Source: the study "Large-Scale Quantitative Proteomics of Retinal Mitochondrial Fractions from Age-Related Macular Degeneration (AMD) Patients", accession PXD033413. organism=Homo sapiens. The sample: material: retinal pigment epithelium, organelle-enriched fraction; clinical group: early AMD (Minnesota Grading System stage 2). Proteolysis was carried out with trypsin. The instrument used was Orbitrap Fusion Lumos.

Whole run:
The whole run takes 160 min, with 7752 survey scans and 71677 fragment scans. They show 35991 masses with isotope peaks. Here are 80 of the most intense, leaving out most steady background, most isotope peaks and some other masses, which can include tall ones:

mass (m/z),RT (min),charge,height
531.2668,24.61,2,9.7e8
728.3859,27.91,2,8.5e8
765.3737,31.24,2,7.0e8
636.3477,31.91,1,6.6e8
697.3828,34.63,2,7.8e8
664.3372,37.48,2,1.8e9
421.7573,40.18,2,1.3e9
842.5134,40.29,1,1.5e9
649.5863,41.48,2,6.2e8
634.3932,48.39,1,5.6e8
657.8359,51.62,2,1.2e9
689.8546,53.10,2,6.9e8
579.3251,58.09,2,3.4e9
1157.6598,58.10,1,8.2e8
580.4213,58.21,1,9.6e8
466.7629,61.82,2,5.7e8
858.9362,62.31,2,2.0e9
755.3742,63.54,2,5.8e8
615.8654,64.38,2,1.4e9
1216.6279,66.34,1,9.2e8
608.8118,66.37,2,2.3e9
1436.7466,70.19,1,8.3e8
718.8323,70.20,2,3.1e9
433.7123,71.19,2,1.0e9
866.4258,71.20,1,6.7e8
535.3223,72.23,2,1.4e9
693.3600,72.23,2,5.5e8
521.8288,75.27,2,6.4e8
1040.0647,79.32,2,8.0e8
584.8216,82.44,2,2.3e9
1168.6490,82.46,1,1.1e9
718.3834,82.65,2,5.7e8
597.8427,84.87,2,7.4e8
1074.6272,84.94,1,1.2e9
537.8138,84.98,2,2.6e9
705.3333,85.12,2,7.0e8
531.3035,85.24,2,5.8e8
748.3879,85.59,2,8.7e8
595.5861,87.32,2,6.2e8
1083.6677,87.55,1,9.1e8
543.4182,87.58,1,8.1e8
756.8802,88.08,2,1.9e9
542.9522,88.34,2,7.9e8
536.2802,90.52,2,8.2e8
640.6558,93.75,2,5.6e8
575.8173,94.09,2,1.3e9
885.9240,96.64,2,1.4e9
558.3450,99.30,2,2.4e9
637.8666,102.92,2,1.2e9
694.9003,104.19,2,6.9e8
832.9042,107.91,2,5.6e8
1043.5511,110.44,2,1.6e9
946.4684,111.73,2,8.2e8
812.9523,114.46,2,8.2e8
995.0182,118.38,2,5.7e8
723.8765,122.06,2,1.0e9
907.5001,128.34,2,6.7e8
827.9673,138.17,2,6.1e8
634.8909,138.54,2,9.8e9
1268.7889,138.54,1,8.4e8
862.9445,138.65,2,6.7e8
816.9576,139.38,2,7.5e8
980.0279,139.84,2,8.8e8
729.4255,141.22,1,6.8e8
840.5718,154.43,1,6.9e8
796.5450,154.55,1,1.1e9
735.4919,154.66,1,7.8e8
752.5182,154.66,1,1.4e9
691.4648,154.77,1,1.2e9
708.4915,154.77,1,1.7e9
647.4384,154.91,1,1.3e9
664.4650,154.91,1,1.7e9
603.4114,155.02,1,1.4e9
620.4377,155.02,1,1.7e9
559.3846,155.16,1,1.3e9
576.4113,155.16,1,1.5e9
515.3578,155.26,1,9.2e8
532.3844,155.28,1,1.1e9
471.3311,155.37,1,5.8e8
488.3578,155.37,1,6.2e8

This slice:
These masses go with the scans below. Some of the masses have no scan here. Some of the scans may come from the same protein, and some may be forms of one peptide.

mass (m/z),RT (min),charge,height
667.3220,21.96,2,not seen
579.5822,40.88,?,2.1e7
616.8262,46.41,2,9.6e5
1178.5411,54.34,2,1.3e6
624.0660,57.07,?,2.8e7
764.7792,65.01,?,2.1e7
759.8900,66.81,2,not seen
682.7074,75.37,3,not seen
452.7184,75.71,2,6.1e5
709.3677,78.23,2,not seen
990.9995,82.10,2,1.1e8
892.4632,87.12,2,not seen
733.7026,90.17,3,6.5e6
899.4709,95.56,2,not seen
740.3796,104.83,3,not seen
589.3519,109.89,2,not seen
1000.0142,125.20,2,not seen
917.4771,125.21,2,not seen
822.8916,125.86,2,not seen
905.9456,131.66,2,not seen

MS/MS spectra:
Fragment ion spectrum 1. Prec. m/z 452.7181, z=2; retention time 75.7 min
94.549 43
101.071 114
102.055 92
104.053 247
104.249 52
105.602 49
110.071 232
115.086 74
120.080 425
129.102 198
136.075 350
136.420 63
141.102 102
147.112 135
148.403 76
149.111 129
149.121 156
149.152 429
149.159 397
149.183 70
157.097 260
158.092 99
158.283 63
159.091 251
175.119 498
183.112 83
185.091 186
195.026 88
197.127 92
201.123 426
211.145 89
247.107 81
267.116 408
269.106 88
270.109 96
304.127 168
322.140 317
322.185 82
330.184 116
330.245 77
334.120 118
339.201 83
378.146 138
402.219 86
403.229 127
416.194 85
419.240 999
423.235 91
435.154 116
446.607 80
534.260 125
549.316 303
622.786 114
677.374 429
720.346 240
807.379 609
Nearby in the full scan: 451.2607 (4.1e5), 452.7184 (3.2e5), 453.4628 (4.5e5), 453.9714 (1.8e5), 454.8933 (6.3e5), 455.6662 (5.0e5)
Rank 1: PSWDPFR (confidence 99%)
Protein: Heat shock protein beta-1 (HSPB1, P04792)
Matched peaks:
94.549 43 ?
101.071 114 ?
102.055 92 ?
104.053 247 ?
104.249 52 ?
105.602 49 ?
110.071 232 ?
115.086 74 ?
120.080 425 F immonium
129.102 198 ?
136.075 350 ?
136.420 63 ?
141.102 102 ?
147.112 135 ?
148.403 76 ?
149.111 129 ?
149.121 156 ?
149.152 429 ?
149.159 397 ?
149.183 70 ?
157.097 260 a2
158.092 99 y1-NH3
158.283 63 ?
159.091 251 W immonium
175.119 498 y1
183.112 83 ?
185.091 186 b2
195.026 88 ?
197.127 92 ?
201.123 426 ?
211.145 89 ?
247.107 81 ?
267.116 408 ?
269.106 88 ?
270.109 96 ?
304.127 168 ?
322.140 317 ?
322.185 82 y2
330.184 116 ?
330.245 77 ?
334.120 118 ?
339.201 83 ?
378.146 138 ?
402.219 86 ?
403.229 127 ?
416.194 85 ?
419.240 999 y3
423.235 91 ?
435.154 116 ?
446.607 80 ?
534.260 125 y4
549.316 303 ?
622.786 114 ?
677.374 429 ?
720.346 240 y5
807.379 609 y6

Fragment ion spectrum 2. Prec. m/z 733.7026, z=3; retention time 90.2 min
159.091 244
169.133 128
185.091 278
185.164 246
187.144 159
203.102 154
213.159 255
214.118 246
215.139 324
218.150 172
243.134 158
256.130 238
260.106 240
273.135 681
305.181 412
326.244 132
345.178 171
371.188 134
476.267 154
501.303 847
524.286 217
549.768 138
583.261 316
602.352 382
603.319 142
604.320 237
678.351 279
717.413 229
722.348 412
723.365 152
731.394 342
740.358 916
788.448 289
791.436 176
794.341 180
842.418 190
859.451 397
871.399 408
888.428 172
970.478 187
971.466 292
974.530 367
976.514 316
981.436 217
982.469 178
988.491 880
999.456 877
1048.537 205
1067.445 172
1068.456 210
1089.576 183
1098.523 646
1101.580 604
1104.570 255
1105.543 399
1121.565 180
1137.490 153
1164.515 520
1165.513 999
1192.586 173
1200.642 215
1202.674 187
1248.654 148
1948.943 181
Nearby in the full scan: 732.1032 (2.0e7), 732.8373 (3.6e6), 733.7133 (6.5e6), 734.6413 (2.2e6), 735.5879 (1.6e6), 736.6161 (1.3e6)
Rank 1: SHSVLSEMQVIEQETPVSAK (confidence 99%)
Protein: ADP-ribosylation factor GTPase-activating protein 2 (ARFGAP2, Q8N6H7)
Matched peaks:
159.091 244 ?
169.133 128 ?
185.091 278 ?
185.164 246 int. VL-CO
187.144 159 ?
203.102 154 ?
213.159 255 int. VL
214.118 246 ?
215.139 324 int. IE-CO
218.150 172 y2
243.134 158 int. IE
256.130 238 ?
260.106 240 int. MQ
273.135 681 ?
305.181 412 y3
326.244 132 ?
345.178 171 ?
371.188 134 ?
476.267 154 ?
501.303 847 y5
524.286 217 b5
549.768 138 b10++
583.261 316 ?
602.352 382 y6
603.319 142 ?
604.320 237 ?
678.351 279 ?
717.413 229 ?
722.348 412 b7-H2O
723.365 152 ?
731.394 342 y7
740.358 916 b7
788.448 289 ?
791.436 176 ?
794.341 180 ?
842.418 190 y8-NH3
859.451 397 y8
871.399 408 b8
888.428 172 ?
970.478 187 y9-H2O
971.466 292 y9-NH3
974.530 367 ?
976.514 316 ?
981.436 217 ?
982.469 178 b18-H2O++
988.491 880 y9
999.456 877 b9
1048.537 205 ?
1067.445 172 ?
1068.456 210 ?
1089.576 183 ?
1098.523 646 b10
1101.580 604 y10
1104.570 255 ?
1105.543 399 ?
1121.565 180 ?
1137.490 153 ?
1164.515 520 ?
1165.513 999 ?
1192.586 173 ?
1200.642 215 y11
1202.674 187 ?
1248.654 148 ?
1948.943 181 ?

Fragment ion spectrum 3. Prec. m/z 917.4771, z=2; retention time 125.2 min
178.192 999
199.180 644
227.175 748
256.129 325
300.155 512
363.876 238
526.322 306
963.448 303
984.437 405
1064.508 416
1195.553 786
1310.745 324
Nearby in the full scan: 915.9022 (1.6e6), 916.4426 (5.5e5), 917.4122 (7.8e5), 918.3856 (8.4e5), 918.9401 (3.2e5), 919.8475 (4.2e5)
Rank 1: ILIGELMTSASDEDLVK (confidence 90%)
Protein: DENN domain-containing protein 5B (DENND5B, Q6ZUT9)
Matched peaks:
178.192 999 ?
199.180 644 a2
227.175 748 b2
256.129 325 ?
300.155 512 int. IGE
363.876 238 ?
526.322 306 b5
963.448 303 ?
984.437 405 ?
1064.508 416 y10
1195.553 786 y11
1310.745 324 ?

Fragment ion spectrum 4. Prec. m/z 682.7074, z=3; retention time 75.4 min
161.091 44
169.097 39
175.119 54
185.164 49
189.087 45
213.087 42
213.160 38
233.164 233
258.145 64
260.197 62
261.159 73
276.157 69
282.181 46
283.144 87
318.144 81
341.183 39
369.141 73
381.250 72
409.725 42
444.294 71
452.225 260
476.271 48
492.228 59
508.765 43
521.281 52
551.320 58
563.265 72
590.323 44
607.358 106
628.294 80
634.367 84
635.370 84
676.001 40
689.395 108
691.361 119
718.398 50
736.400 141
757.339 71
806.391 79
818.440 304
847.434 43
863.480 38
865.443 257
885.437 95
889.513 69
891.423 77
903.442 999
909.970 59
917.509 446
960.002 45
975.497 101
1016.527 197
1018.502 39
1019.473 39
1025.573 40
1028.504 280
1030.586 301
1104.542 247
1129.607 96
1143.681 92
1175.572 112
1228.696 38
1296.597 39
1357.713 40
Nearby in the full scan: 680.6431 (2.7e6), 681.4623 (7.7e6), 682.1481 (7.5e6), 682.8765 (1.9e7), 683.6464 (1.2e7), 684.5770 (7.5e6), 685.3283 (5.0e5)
Rank 1: KVNFTVEVLLPDKASEEK (confidence 99%)
Protein: SEC14-like protein 2 (SEC14L2, O76054)
Matched peaks:
161.091 44 ?
169.097 39 ?
175.119 54 ?
185.164 49 int. VL-CO
189.087 45 ?
213.087 42 int. PD
213.160 38 int. VL
233.164 233 ?
258.145 64 y2-H2O
260.197 62 ?
261.159 73 ?
276.157 69 y2
282.181 46 ?
283.144 87 ?
318.144 81 ?
341.183 39 int. PDK
369.141 73 ?
381.250 72 ?
409.725 42 b7++
444.294 71 ?
452.225 260 y8++
476.271 48 ?
492.228 59 y4
508.765 43 y9++
521.281 52 ?
551.320 58 ?
563.265 72 y5
590.323 44 b5
607.358 106 ?
628.294 80 int. PDKASE
634.367 84 ?
635.370 84 ?
676.001 40 ?
689.395 108 b6
691.361 119 y6
718.398 50 ?
736.400 141 ?
757.339 71 ?
806.391 79 y7
818.440 304 b7
847.434 43 ?
863.480 38 ?
865.443 257 ?
885.437 95 y8-H2O
889.513 69 a8
891.423 77 ?
903.442 999 y8
909.970 59 y16++
917.509 446 b8
960.002 45 ?
975.497 101 ?
1016.527 197 y9
1018.502 39 ?
1019.473 39 ?
1025.573 40 ?
1028.504 280 ?
1030.586 301 b9
1104.542 247 ?
1129.607 96 y10
1143.681 92 b10
1175.572 112 ?
1228.696 38 y11
1296.597 39 ?
1357.713 40 y12
Probably co-isolated: TSFYEEYGVIR (2+), giving y1 175.119, b2 189.087, y4 444.294, y5 607.358, y6 736.400, y7 865.443, y8 1028.504, y9 1175.572

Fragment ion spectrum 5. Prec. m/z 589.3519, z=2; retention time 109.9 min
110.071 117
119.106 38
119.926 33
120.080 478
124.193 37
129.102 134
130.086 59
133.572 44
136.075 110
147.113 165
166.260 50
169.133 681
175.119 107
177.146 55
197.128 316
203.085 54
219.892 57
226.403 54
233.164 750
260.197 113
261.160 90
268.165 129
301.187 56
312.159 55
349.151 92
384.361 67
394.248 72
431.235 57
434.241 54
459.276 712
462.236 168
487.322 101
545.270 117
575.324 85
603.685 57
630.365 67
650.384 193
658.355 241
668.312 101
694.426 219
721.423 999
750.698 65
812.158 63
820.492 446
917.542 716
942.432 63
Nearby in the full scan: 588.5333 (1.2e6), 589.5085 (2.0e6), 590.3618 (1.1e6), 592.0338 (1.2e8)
Rank 1: LFPVAYNLIK (confidence 99%)
Protein: SEC14-like protein 2 (SEC14L2, O76054)
Matched peaks:
110.071 117 ?
119.106 38 ?
119.926 33 ?
120.080 478 F immonium
124.193 37 ?
129.102 134 y1-H2O
130.086 59 y1-NH3
133.572 44 ?
136.075 110 Y immonium
147.113 165 y1
166.260 50 ?
169.133 681 int. PV-CO
175.119 107 ?
177.146 55 ?
197.128 316 int. PV
203.085 54 ?
219.892 57 ?
226.403 54 ?
233.164 750 a2
260.197 113 y2
261.160 90 b2
268.165 129 int. PVA
301.187 56 ?
312.159 55 ?
349.151 92 int. AYN
384.361 67 ?
394.248 72 ?
431.235 57 ?
434.241 54 ?
459.276 712 y8++
462.236 168 int. AYNL
487.322 101 y4
545.270 117 int. PVAYN
575.324 85 ?
603.685 57 ?
630.365 67 ?
650.384 193 y5
658.355 241 int. PVAYNL
668.312 101 ?
694.426 219 ?
721.423 999 y6
750.698 65 ?
812.158 63 ?
820.492 446 y7
917.542 716 y8
942.432 63 ?

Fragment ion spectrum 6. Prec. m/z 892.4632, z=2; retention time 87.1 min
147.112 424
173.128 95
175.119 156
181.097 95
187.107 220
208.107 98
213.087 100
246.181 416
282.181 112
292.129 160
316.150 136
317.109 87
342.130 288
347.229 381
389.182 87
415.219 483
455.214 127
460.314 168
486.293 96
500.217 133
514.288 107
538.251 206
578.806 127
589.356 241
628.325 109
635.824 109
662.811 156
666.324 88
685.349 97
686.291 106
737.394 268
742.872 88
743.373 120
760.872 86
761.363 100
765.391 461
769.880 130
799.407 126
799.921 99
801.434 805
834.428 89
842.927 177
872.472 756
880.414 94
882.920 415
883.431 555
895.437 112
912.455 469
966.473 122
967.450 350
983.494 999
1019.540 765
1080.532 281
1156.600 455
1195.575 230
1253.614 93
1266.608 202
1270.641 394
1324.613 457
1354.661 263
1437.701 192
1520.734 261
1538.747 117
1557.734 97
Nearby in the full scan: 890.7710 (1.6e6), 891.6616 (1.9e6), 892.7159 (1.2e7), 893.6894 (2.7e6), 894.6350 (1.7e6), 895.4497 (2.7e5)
Rank 1: VSLDVNHFAPDELTVK (confidence 99%)
Protein: Heat shock protein beta-1 (HSPB1, P04792)
Matched peaks:
147.112 424 y1
173.128 95 ?
175.119 156 ?
181.097 95 ?
187.107 220 b2
208.107 98 ?
213.087 100 int. PD
246.181 416 y2
282.181 112 b3-H2O
292.129 160 ?
316.150 136 int. SLD
317.109 87 ?
342.130 288 int. PDE
347.229 381 y3
389.182 87 ?
415.219 483 b4
455.214 127 int. PDEL
460.314 168 y4
486.293 96 a5
500.217 133 ?
514.288 107 b5
538.251 206 ?
578.806 127 y10++
589.356 241 y5
628.325 109 b6
635.824 109 y11++
662.811 156 b12++
666.324 88 ?
685.349 97 ?
686.291 106 ?
737.394 268 a7
742.872 88 y13++
743.373 120 y13++ isotope
760.872 86 b14-H2O++
761.363 100 b14-NH3++
765.391 461 b7
769.880 130 b14++
799.407 126 y14++
799.921 99 ?
801.434 805 y7
834.428 89 ?
842.927 177 y15++
872.472 756 y8
880.414 94 ?
882.920 415 ?
883.431 555 ?
895.437 112 b8-NH3
912.455 469 b8
966.473 122 b9-NH3
967.450 350 ?
983.494 999 b9
1019.540 765 y9
1080.532 281 ?
1156.600 455 y10
1195.575 230 b11
1253.614 93 y11-NH3
1266.608 202 ?
1270.641 394 y11
1324.613 457 b12
1354.661 263 ?
1437.701 192 b13
1520.734 261 b14-H2O
1538.747 117 b14
1557.734 97 ?

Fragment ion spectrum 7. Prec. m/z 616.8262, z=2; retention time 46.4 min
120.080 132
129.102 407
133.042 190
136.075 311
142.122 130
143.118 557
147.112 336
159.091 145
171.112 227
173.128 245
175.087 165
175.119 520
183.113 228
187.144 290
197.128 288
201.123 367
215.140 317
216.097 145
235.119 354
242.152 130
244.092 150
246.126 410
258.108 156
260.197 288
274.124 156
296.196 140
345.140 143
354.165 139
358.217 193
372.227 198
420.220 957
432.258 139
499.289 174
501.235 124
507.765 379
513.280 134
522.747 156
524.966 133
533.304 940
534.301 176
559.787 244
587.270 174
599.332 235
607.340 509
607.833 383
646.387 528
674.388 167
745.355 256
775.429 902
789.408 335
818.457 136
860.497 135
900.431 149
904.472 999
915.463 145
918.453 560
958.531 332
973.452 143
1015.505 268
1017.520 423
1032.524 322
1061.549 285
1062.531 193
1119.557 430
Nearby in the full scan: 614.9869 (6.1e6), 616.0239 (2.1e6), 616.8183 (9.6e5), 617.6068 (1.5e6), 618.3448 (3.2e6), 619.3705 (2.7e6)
Rank 1: LSQEEILGSTR (confidence 99%)
Protein: Kinesin light chain 4 (KLC4, Q9NSK0)
Matched peaks:
120.080 132 ?
129.102 407 ?
133.042 190 ?
136.075 311 ?
142.122 130 ?
143.118 557 int. LG-CO
147.112 336 ?
159.091 145 ?
171.112 227 int. LG
173.128 245 a2
175.087 165 ?
175.119 520 y1
183.113 228 b2-H2O
187.144 290 ?
197.128 288 ?
201.123 367 b2
215.140 317 ?
216.097 145 int. SQ
235.119 354 ?
242.152 130 ?
244.092 150 ?
246.126 410 ?
258.108 156 int. QE
260.197 288 ?
274.124 156 ?
296.196 140 ?
345.140 143 int. SQE
354.165 139 ?
358.217 193 ?
372.227 198 ?
420.220 957 y4
432.258 139 ?
499.289 174 ?
501.235 124 ?
507.765 379 y9-H2O++
513.280 134 ?
522.747 156 ?
524.966 133 ?
533.304 940 y5
534.301 176 ?
559.787 244 ?
587.270 174 b5
599.332 235 ?
607.340 509 ?
607.833 383 ?
646.387 528 y6
674.388 167 ?
745.355 256 ?
775.429 902 y7
789.408 335 ?
818.457 136 ?
860.497 135 ?
900.431 149 ?
904.472 999 y8
915.463 145 ?
918.453 560 ?
958.531 332 ?
973.452 143 ?
1015.505 268 y9-NH3
1017.520 423 ?
1032.524 322 y9
1061.549 285 ?
1062.531 193 ?
1119.557 430 y10

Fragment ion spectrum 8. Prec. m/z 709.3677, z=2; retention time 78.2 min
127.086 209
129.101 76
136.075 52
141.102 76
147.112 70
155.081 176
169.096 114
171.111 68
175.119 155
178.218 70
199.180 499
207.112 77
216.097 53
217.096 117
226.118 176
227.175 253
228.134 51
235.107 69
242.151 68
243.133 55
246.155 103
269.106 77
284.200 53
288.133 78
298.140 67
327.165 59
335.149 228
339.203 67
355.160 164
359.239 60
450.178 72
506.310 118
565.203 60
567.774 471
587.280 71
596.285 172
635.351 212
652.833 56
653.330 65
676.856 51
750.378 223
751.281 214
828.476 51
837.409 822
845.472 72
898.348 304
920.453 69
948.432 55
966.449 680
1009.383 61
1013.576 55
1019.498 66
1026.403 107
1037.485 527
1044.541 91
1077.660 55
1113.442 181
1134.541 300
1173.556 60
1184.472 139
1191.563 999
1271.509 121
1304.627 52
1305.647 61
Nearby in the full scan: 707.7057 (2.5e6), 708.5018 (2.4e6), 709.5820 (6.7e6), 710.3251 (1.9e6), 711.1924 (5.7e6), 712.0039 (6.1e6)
Rank 1: ILGPAESDEFLAR (confidence 99%)
Protein: E3 ubiquitin-protein ligase UBR4 (UBR4, Q5T4S7)
Matched peaks:
127.086 209 int. GP-CO
129.101 76 ?
136.075 52 ?
141.102 76 int. PA-CO
147.112 70 ?
155.081 176 int. GP
169.096 114 int. PA
171.111 68 int. LG
175.119 155 y1
178.218 70 ?
199.180 499 a2
207.112 77 ?
216.097 53 ?
217.096 117 ?
226.118 176 int. GPA
227.175 253 b2
228.134 51 ?
235.107 69 ?
242.151 68 ?
243.133 55 ?
246.155 103 y2
269.106 77 ?
284.200 53 b3
288.133 78 ?
298.140 67 int. PAE
327.165 59 ?
335.149 228 ?
339.203 67 int. LGPA
355.160 164 int. GPAE
359.239 60 y3
450.178 72 ?
506.310 118 y4
565.203 60 ?
567.774 471 y10++
587.280 71 y11-H2O++
596.285 172 y11++
635.351 212 y5
652.833 56 y12++
653.330 65 y12++ isotope
676.856 51 ?
750.378 223 y6
751.281 214 ?
828.476 51 ?
837.409 822 y7
845.472 72 ?
898.348 304 ?
920.453 69 ?
948.432 55 y8-H2O
966.449 680 y8
1009.383 61 ?
1013.576 55 ?
1019.498 66 ?
1026.403 107 ?
1037.485 527 y9
1044.541 91 ?
1077.660 55 ?
1113.442 181 ?
1134.541 300 y10
1173.556 60 y11-H2O
1184.472 139 ?
1191.563 999 y11
1271.509 121 ?
1304.627 52 ?
1305.647 61 ?

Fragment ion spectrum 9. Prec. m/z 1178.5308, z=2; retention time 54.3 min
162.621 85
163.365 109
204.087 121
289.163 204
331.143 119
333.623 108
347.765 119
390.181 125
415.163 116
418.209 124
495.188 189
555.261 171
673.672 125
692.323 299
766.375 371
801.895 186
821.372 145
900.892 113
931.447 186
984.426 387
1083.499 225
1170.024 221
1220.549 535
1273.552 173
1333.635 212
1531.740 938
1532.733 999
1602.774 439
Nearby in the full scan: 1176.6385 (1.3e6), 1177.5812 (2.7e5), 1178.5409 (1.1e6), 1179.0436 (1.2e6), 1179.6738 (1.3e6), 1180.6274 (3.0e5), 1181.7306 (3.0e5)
Rank 1: FTMDC(+57.02)VAPTIHVYEHHENR (confidence 99%)
Protein: ER membrane protein complex subunit 8 (EMC8, O43402)
Matched peaks:
162.621 85 ?
163.365 109 ?
204.087 121 ?
289.163 204 y2
331.143 119 int. C(+57.02)VA
333.623 108 ?
347.765 119 ?
390.181 125 ?
415.163 116 ?
418.209 124 y3
495.188 189 b4
555.261 171 y4
673.672 125 ?
692.323 299 y5
766.375 371 y12++
801.895 186 y13++
821.372 145 y6
900.892 113 ?
931.447 186 y15++
984.426 387 y7
1083.499 225 y8
1170.024 221 precursor-NH3++
1220.549 535 y9
1273.552 173 b11
1333.635 212 y10
1531.740 938 y12
1532.733 999 y12 isotope
1602.774 439 y13

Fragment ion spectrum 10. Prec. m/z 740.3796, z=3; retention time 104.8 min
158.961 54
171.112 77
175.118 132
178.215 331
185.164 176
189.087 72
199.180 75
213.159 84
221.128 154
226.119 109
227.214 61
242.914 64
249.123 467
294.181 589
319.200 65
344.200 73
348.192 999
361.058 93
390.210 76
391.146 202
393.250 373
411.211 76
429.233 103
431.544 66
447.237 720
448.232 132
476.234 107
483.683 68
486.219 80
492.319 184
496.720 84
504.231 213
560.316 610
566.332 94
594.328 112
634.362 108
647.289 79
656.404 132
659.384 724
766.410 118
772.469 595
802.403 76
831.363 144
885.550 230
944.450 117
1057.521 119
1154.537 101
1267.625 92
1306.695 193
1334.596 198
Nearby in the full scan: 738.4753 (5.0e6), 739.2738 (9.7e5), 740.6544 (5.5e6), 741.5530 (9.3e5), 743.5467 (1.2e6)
Rank 1: TSSDLPSPQGSNYLIVLGSQR (confidence 99%)
Protein: Pyridoxal kinase (PDXK, O00764)
Matched peaks:
158.961 54 ?
171.112 77 int. LG
175.118 132 y1
178.215 331 ?
185.164 176 int. IV-CO
189.087 72 b2
199.180 75 ?
213.159 84 int. IV
221.128 154 ?
226.119 109 int. PQ
227.214 61 ?
242.914 64 ?
249.123 467 ?
294.181 589 ?
319.200 65 ?
344.200 73 ?
348.192 999 ?
361.058 93 ?
390.210 76 y3
391.146 202 b4
393.250 373 ?
411.211 76 ?
429.233 103 ?
431.544 66 ?
447.237 720 y4
448.232 132 ?
476.234 107 a5
483.683 68 ?
486.219 80 b5-H2O
492.319 184 ?
496.720 84 ?
504.231 213 b5
560.316 610 y5
566.332 94 ?
594.328 112 ?
634.362 108 ?
647.289 79 ?
656.404 132 ?
659.384 724 y6
766.410 118 y14++
772.469 595 y7
802.403 76 ?
831.363 144 ?
885.550 230 y8
944.450 117 ?
1057.521 119 ?
1154.537 101 ?
1267.625 92 ?
1306.695 193 y12
1334.596 198 b13

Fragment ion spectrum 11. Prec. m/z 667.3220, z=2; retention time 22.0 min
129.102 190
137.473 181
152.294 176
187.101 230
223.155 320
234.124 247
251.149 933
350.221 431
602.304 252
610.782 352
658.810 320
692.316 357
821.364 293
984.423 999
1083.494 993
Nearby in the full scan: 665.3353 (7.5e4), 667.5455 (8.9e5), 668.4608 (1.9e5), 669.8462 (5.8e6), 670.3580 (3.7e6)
Compared with scan 9, the neutral mass is about 1022.42 Da lighter. The peaks in common include that scan's y5, y6, y7 and y8.
Rank 1: IHVYEHHENR (confidence 99%)
Protein: ER membrane protein complex subunit 8 (EMC8, O43402)
Matched peaks:
129.102 190 ?
137.473 181 ?
152.294 176 ?
187.101 230 ?
223.155 320 a2
234.124 247 ?
251.149 933 b2
350.221 431 b3
602.304 252 ?
610.782 352 y9++
658.810 320 precursor-NH3++
692.316 357 y5
821.364 293 y6
984.423 999 y7
1083.494 993 y8

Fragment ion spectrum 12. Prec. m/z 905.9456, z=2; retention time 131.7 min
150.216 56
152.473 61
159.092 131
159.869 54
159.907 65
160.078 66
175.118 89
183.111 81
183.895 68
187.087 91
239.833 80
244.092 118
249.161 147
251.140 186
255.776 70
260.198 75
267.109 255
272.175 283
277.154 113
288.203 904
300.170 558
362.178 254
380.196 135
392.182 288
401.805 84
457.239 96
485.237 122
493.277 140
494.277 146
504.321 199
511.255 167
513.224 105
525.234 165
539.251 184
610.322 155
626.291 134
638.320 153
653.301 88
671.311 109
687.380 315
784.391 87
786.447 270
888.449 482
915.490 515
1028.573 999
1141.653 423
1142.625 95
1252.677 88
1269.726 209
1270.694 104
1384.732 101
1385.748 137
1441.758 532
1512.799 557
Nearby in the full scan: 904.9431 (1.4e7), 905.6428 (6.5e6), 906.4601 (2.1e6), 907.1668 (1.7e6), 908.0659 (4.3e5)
Rank 1: unidentified
Seems to contain ions of: LWAGDQILEVNGIDLR (2+), giving y1 175.118, y2 288.203, b2 300.170, b6 671.311, y6 687.380, y7 786.447, y8 915.490, y9 1028.573, y10 1141.653, y13 1441.758, y14 1512.799

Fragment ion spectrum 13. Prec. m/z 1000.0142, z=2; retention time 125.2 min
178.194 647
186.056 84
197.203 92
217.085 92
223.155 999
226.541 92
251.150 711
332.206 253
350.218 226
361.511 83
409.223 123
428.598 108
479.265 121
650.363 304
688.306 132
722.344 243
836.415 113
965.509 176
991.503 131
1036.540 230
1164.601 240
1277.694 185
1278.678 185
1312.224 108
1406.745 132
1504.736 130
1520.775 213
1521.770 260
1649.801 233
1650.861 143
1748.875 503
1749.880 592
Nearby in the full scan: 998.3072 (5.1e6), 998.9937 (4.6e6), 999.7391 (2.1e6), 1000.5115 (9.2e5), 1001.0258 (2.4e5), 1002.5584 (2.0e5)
Rank 1: HIVENEIQASIDQIFSR (confidence 99%)
Protein: Golgi SNAP receptor complex member 2 (GOSR2, O14653)
Matched peaks:
178.194 647 ?
186.056 84 ?
197.203 92 ?
217.085 92 ?
223.155 999 a2
226.541 92 ?
251.150 711 b2
332.206 253 b3-H2O
350.218 226 b3
361.511 83 ?
409.223 123 y3
428.598 108 ?
479.265 121 b4
650.363 304 y5
688.306 132 ?
722.344 243 b6
836.415 113 ?
965.509 176 y8
991.503 131 precursor-NH3++
1036.540 230 y9
1164.601 240 y10
1277.694 185 y11
1278.678 185 ?
1312.224 108 ?
1406.745 132 y12
1504.736 130 ?
1520.775 213 y13
1521.770 260 y13 isotope
1649.801 233 y14
1650.861 143 ?
1748.875 503 y15
1749.880 592 y15 isotope

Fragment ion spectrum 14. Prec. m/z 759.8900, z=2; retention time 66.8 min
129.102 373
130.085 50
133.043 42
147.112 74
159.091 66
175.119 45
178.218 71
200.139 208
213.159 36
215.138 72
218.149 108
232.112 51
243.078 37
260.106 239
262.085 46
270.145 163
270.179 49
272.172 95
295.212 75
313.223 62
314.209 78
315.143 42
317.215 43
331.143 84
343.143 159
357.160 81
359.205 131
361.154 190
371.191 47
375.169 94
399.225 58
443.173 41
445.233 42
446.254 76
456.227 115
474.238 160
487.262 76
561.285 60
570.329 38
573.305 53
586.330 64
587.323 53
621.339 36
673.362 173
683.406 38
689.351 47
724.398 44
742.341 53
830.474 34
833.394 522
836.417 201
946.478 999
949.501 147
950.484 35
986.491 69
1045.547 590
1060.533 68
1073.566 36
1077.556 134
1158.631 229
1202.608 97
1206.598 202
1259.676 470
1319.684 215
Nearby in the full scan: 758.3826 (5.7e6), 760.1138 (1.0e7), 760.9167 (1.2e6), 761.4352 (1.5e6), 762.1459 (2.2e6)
Rank 1: VC(+57.02)TLVLC(+57.02)SVQSPR (confidence 99%)
Protein: Thiol S-methyltransferase TMT1B (TMT1B, Q6UX53)
Matched peaks:
129.102 373 ?
130.085 50 ?
133.043 42 C(cam) immonium
147.112 74 ?
159.091 66 ?
175.119 45 y1
178.218 71 ?
200.139 208 ?
213.159 36 int. LV
215.138 72 int. TL
218.149 108 ?
232.112 51 a2
243.078 37 ?
260.106 239 b2
262.085 46 int. C(+57.02)T
270.145 163 ?
270.179 49 ?
272.172 95 y2
295.212 75 ?
313.223 62 ?
314.209 78 int. TLV
315.143 42 ?
317.215 43 ?
331.143 84 ?
343.143 159 b3-H2O
357.160 81 int. C(+57.02)TL-H2O
359.205 131 y3
361.154 190 b3
371.191 47 ?
375.169 94 int. C(+57.02)TL
399.225 58 ?
443.173 41 ?
445.233 42 ?
446.254 76 ?
456.227 115 b4-H2O
474.238 160 b4
487.262 76 y4
561.285 60 ?
570.329 38 ?
573.305 53 b5
586.330 64 y5
587.323 53 ?
621.339 36 y11-H2O++
673.362 173 y6
683.406 38 ?
689.351 47 ?
724.398 44 ?
742.341 53 ?
830.474 34 ?
833.394 522 y7
836.417 201 ?
946.478 999 y8
949.501 147 ?
950.484 35 ?
986.491 69 ?
1045.547 590 y9
1060.533 68 ?
1073.566 36 ?
1077.556 134 ?
1158.631 229 y10
1202.608 97 ?
1206.598 202 ?
1259.676 470 y11
1319.684 215 ?

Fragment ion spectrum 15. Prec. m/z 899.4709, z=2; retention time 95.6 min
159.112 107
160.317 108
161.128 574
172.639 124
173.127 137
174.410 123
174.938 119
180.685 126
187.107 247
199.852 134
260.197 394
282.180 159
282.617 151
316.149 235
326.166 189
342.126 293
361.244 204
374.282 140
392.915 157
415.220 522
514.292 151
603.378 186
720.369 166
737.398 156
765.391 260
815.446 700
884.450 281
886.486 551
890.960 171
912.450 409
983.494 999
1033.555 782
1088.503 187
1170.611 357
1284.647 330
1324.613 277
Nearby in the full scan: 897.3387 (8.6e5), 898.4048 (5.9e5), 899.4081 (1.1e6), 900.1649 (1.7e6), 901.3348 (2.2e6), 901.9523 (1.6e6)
Rank 1: unidentified

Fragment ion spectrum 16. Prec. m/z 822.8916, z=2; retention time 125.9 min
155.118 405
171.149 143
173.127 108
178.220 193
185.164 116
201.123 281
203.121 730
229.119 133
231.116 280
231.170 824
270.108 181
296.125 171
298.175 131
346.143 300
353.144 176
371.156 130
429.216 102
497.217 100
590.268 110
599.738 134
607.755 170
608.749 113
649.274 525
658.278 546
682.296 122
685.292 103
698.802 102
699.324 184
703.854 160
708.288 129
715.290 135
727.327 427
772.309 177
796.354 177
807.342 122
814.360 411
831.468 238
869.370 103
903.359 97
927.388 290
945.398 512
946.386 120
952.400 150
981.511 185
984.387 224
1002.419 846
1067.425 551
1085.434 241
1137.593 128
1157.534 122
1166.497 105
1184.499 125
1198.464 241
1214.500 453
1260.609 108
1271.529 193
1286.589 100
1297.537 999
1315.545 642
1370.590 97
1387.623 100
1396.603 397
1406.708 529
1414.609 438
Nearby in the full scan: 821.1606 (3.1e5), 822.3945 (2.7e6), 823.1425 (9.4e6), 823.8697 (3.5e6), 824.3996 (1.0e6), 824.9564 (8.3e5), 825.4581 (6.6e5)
Rank 1: VMDMLHSMGPDTVVI (confidence 99%)
Protein: Pyridoxal kinase (PDXK, O00764)
Matched peaks:
155.118 405 ?
171.149 143 ?
173.127 108 int. TV-CO
178.220 193 ?
185.164 116 ?
201.123 281 int. TV
203.121 730 a2
229.119 133 ?
231.116 280 b2
231.170 824 y2
270.108 181 int. GPD
296.125 171 ?
298.175 131 ?
346.143 300 b3
353.144 176 ?
371.156 130 int. GPDT
429.216 102 ?
497.217 100 int. DMLH
590.268 110 b5
599.738 134 ?
607.755 170 b11++
608.749 113 ?
649.274 525 b12-H2O++
658.278 546 b12++
682.296 122 ?
685.292 103 ?
698.802 102 b13-H2O++
699.324 184 ?
703.854 160 ?
708.288 129 ?
715.290 135 ?
727.327 427 b6
772.309 177 ?
796.354 177 b7-H2O
807.342 122 ?
814.360 411 b7
831.468 238 ?
869.370 103 ?
903.359 97 ?
927.388 290 b8-H2O
945.398 512 b8
946.386 120 ?
952.400 150 ?
981.511 185 ?
984.387 224 ?
1002.419 846 b9
1067.425 551 ?
1085.434 241 ?
1137.593 128 ?
1157.534 122 ?
1166.497 105 ?
1184.499 125 ?
1198.464 241 ?
1214.500 453 b11
1260.609 108 ?
1271.529 193 ?
1286.589 100 ?
1297.537 999 b12-H2O
1315.545 642 b12
1370.590 97 ?
1387.623 100 ?
1396.603 397 b13-H2O
1406.708 529 ?
1414.609 438 b13

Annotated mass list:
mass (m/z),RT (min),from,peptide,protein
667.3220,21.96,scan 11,IHVYEHHENR,EMC8
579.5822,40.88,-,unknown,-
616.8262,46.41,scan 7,LSQEEILGSTR,KLC4
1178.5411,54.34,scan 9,FTMDC(+57.02)VAPTIHVYEHHENR,EMC8
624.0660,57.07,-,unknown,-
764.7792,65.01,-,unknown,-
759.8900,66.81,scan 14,VC(+57.02)TLVLC(+57.02)SVQSPR,TMT1B
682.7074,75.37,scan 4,KVNFTVEVLLPDKASEEK,SEC14L2
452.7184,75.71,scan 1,PSWDPFR,HSPB1
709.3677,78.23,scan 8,ILGPAESDEFLAR,UBR4
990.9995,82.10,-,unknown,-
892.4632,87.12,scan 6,VSLDVNHFAPDELTVK,HSPB1
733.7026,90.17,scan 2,SHSVLSEMQVIEQETPVSAK,ARFGAP2
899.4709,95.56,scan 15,unknown,-
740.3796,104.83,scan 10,TSSDLPSPQGSNYLIVLGSQR,PDXK
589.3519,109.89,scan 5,LFPVAYNLIK,SEC14L2
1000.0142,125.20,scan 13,HIVENEIQASIDQIFSR,GOSR2
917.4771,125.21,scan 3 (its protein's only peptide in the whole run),ILIGELMTSASDEDLVK,DENND5B (rests on one peptide)
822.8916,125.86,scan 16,VMDMLHSMGPDTVVI,PDXK
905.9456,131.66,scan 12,unknown,-

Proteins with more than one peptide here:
- Scans 1 and 6: 2 peptides of Heat shock protein beta-1 (HSPB1, P04792). These scans cover residues 14-20 and 97-112 of its 205 residues.
- Scans 4 and 5: 2 peptides of SEC14-like protein 2 (SEC14L2, O76054). These scans cover residues 197-206 and 376-393 of its 403 residues.
- Scans 9 and 11: 2 peptides of ER membrane protein complex subunit 8 (EMC8, O43402). These scans cover residues 132-150 of its 210 residues.
- Scans 10 and 16: 2 peptides of Pyridoxal kinase (PDXK, O00764). These scans cover residues 171-206 of its 312 residues.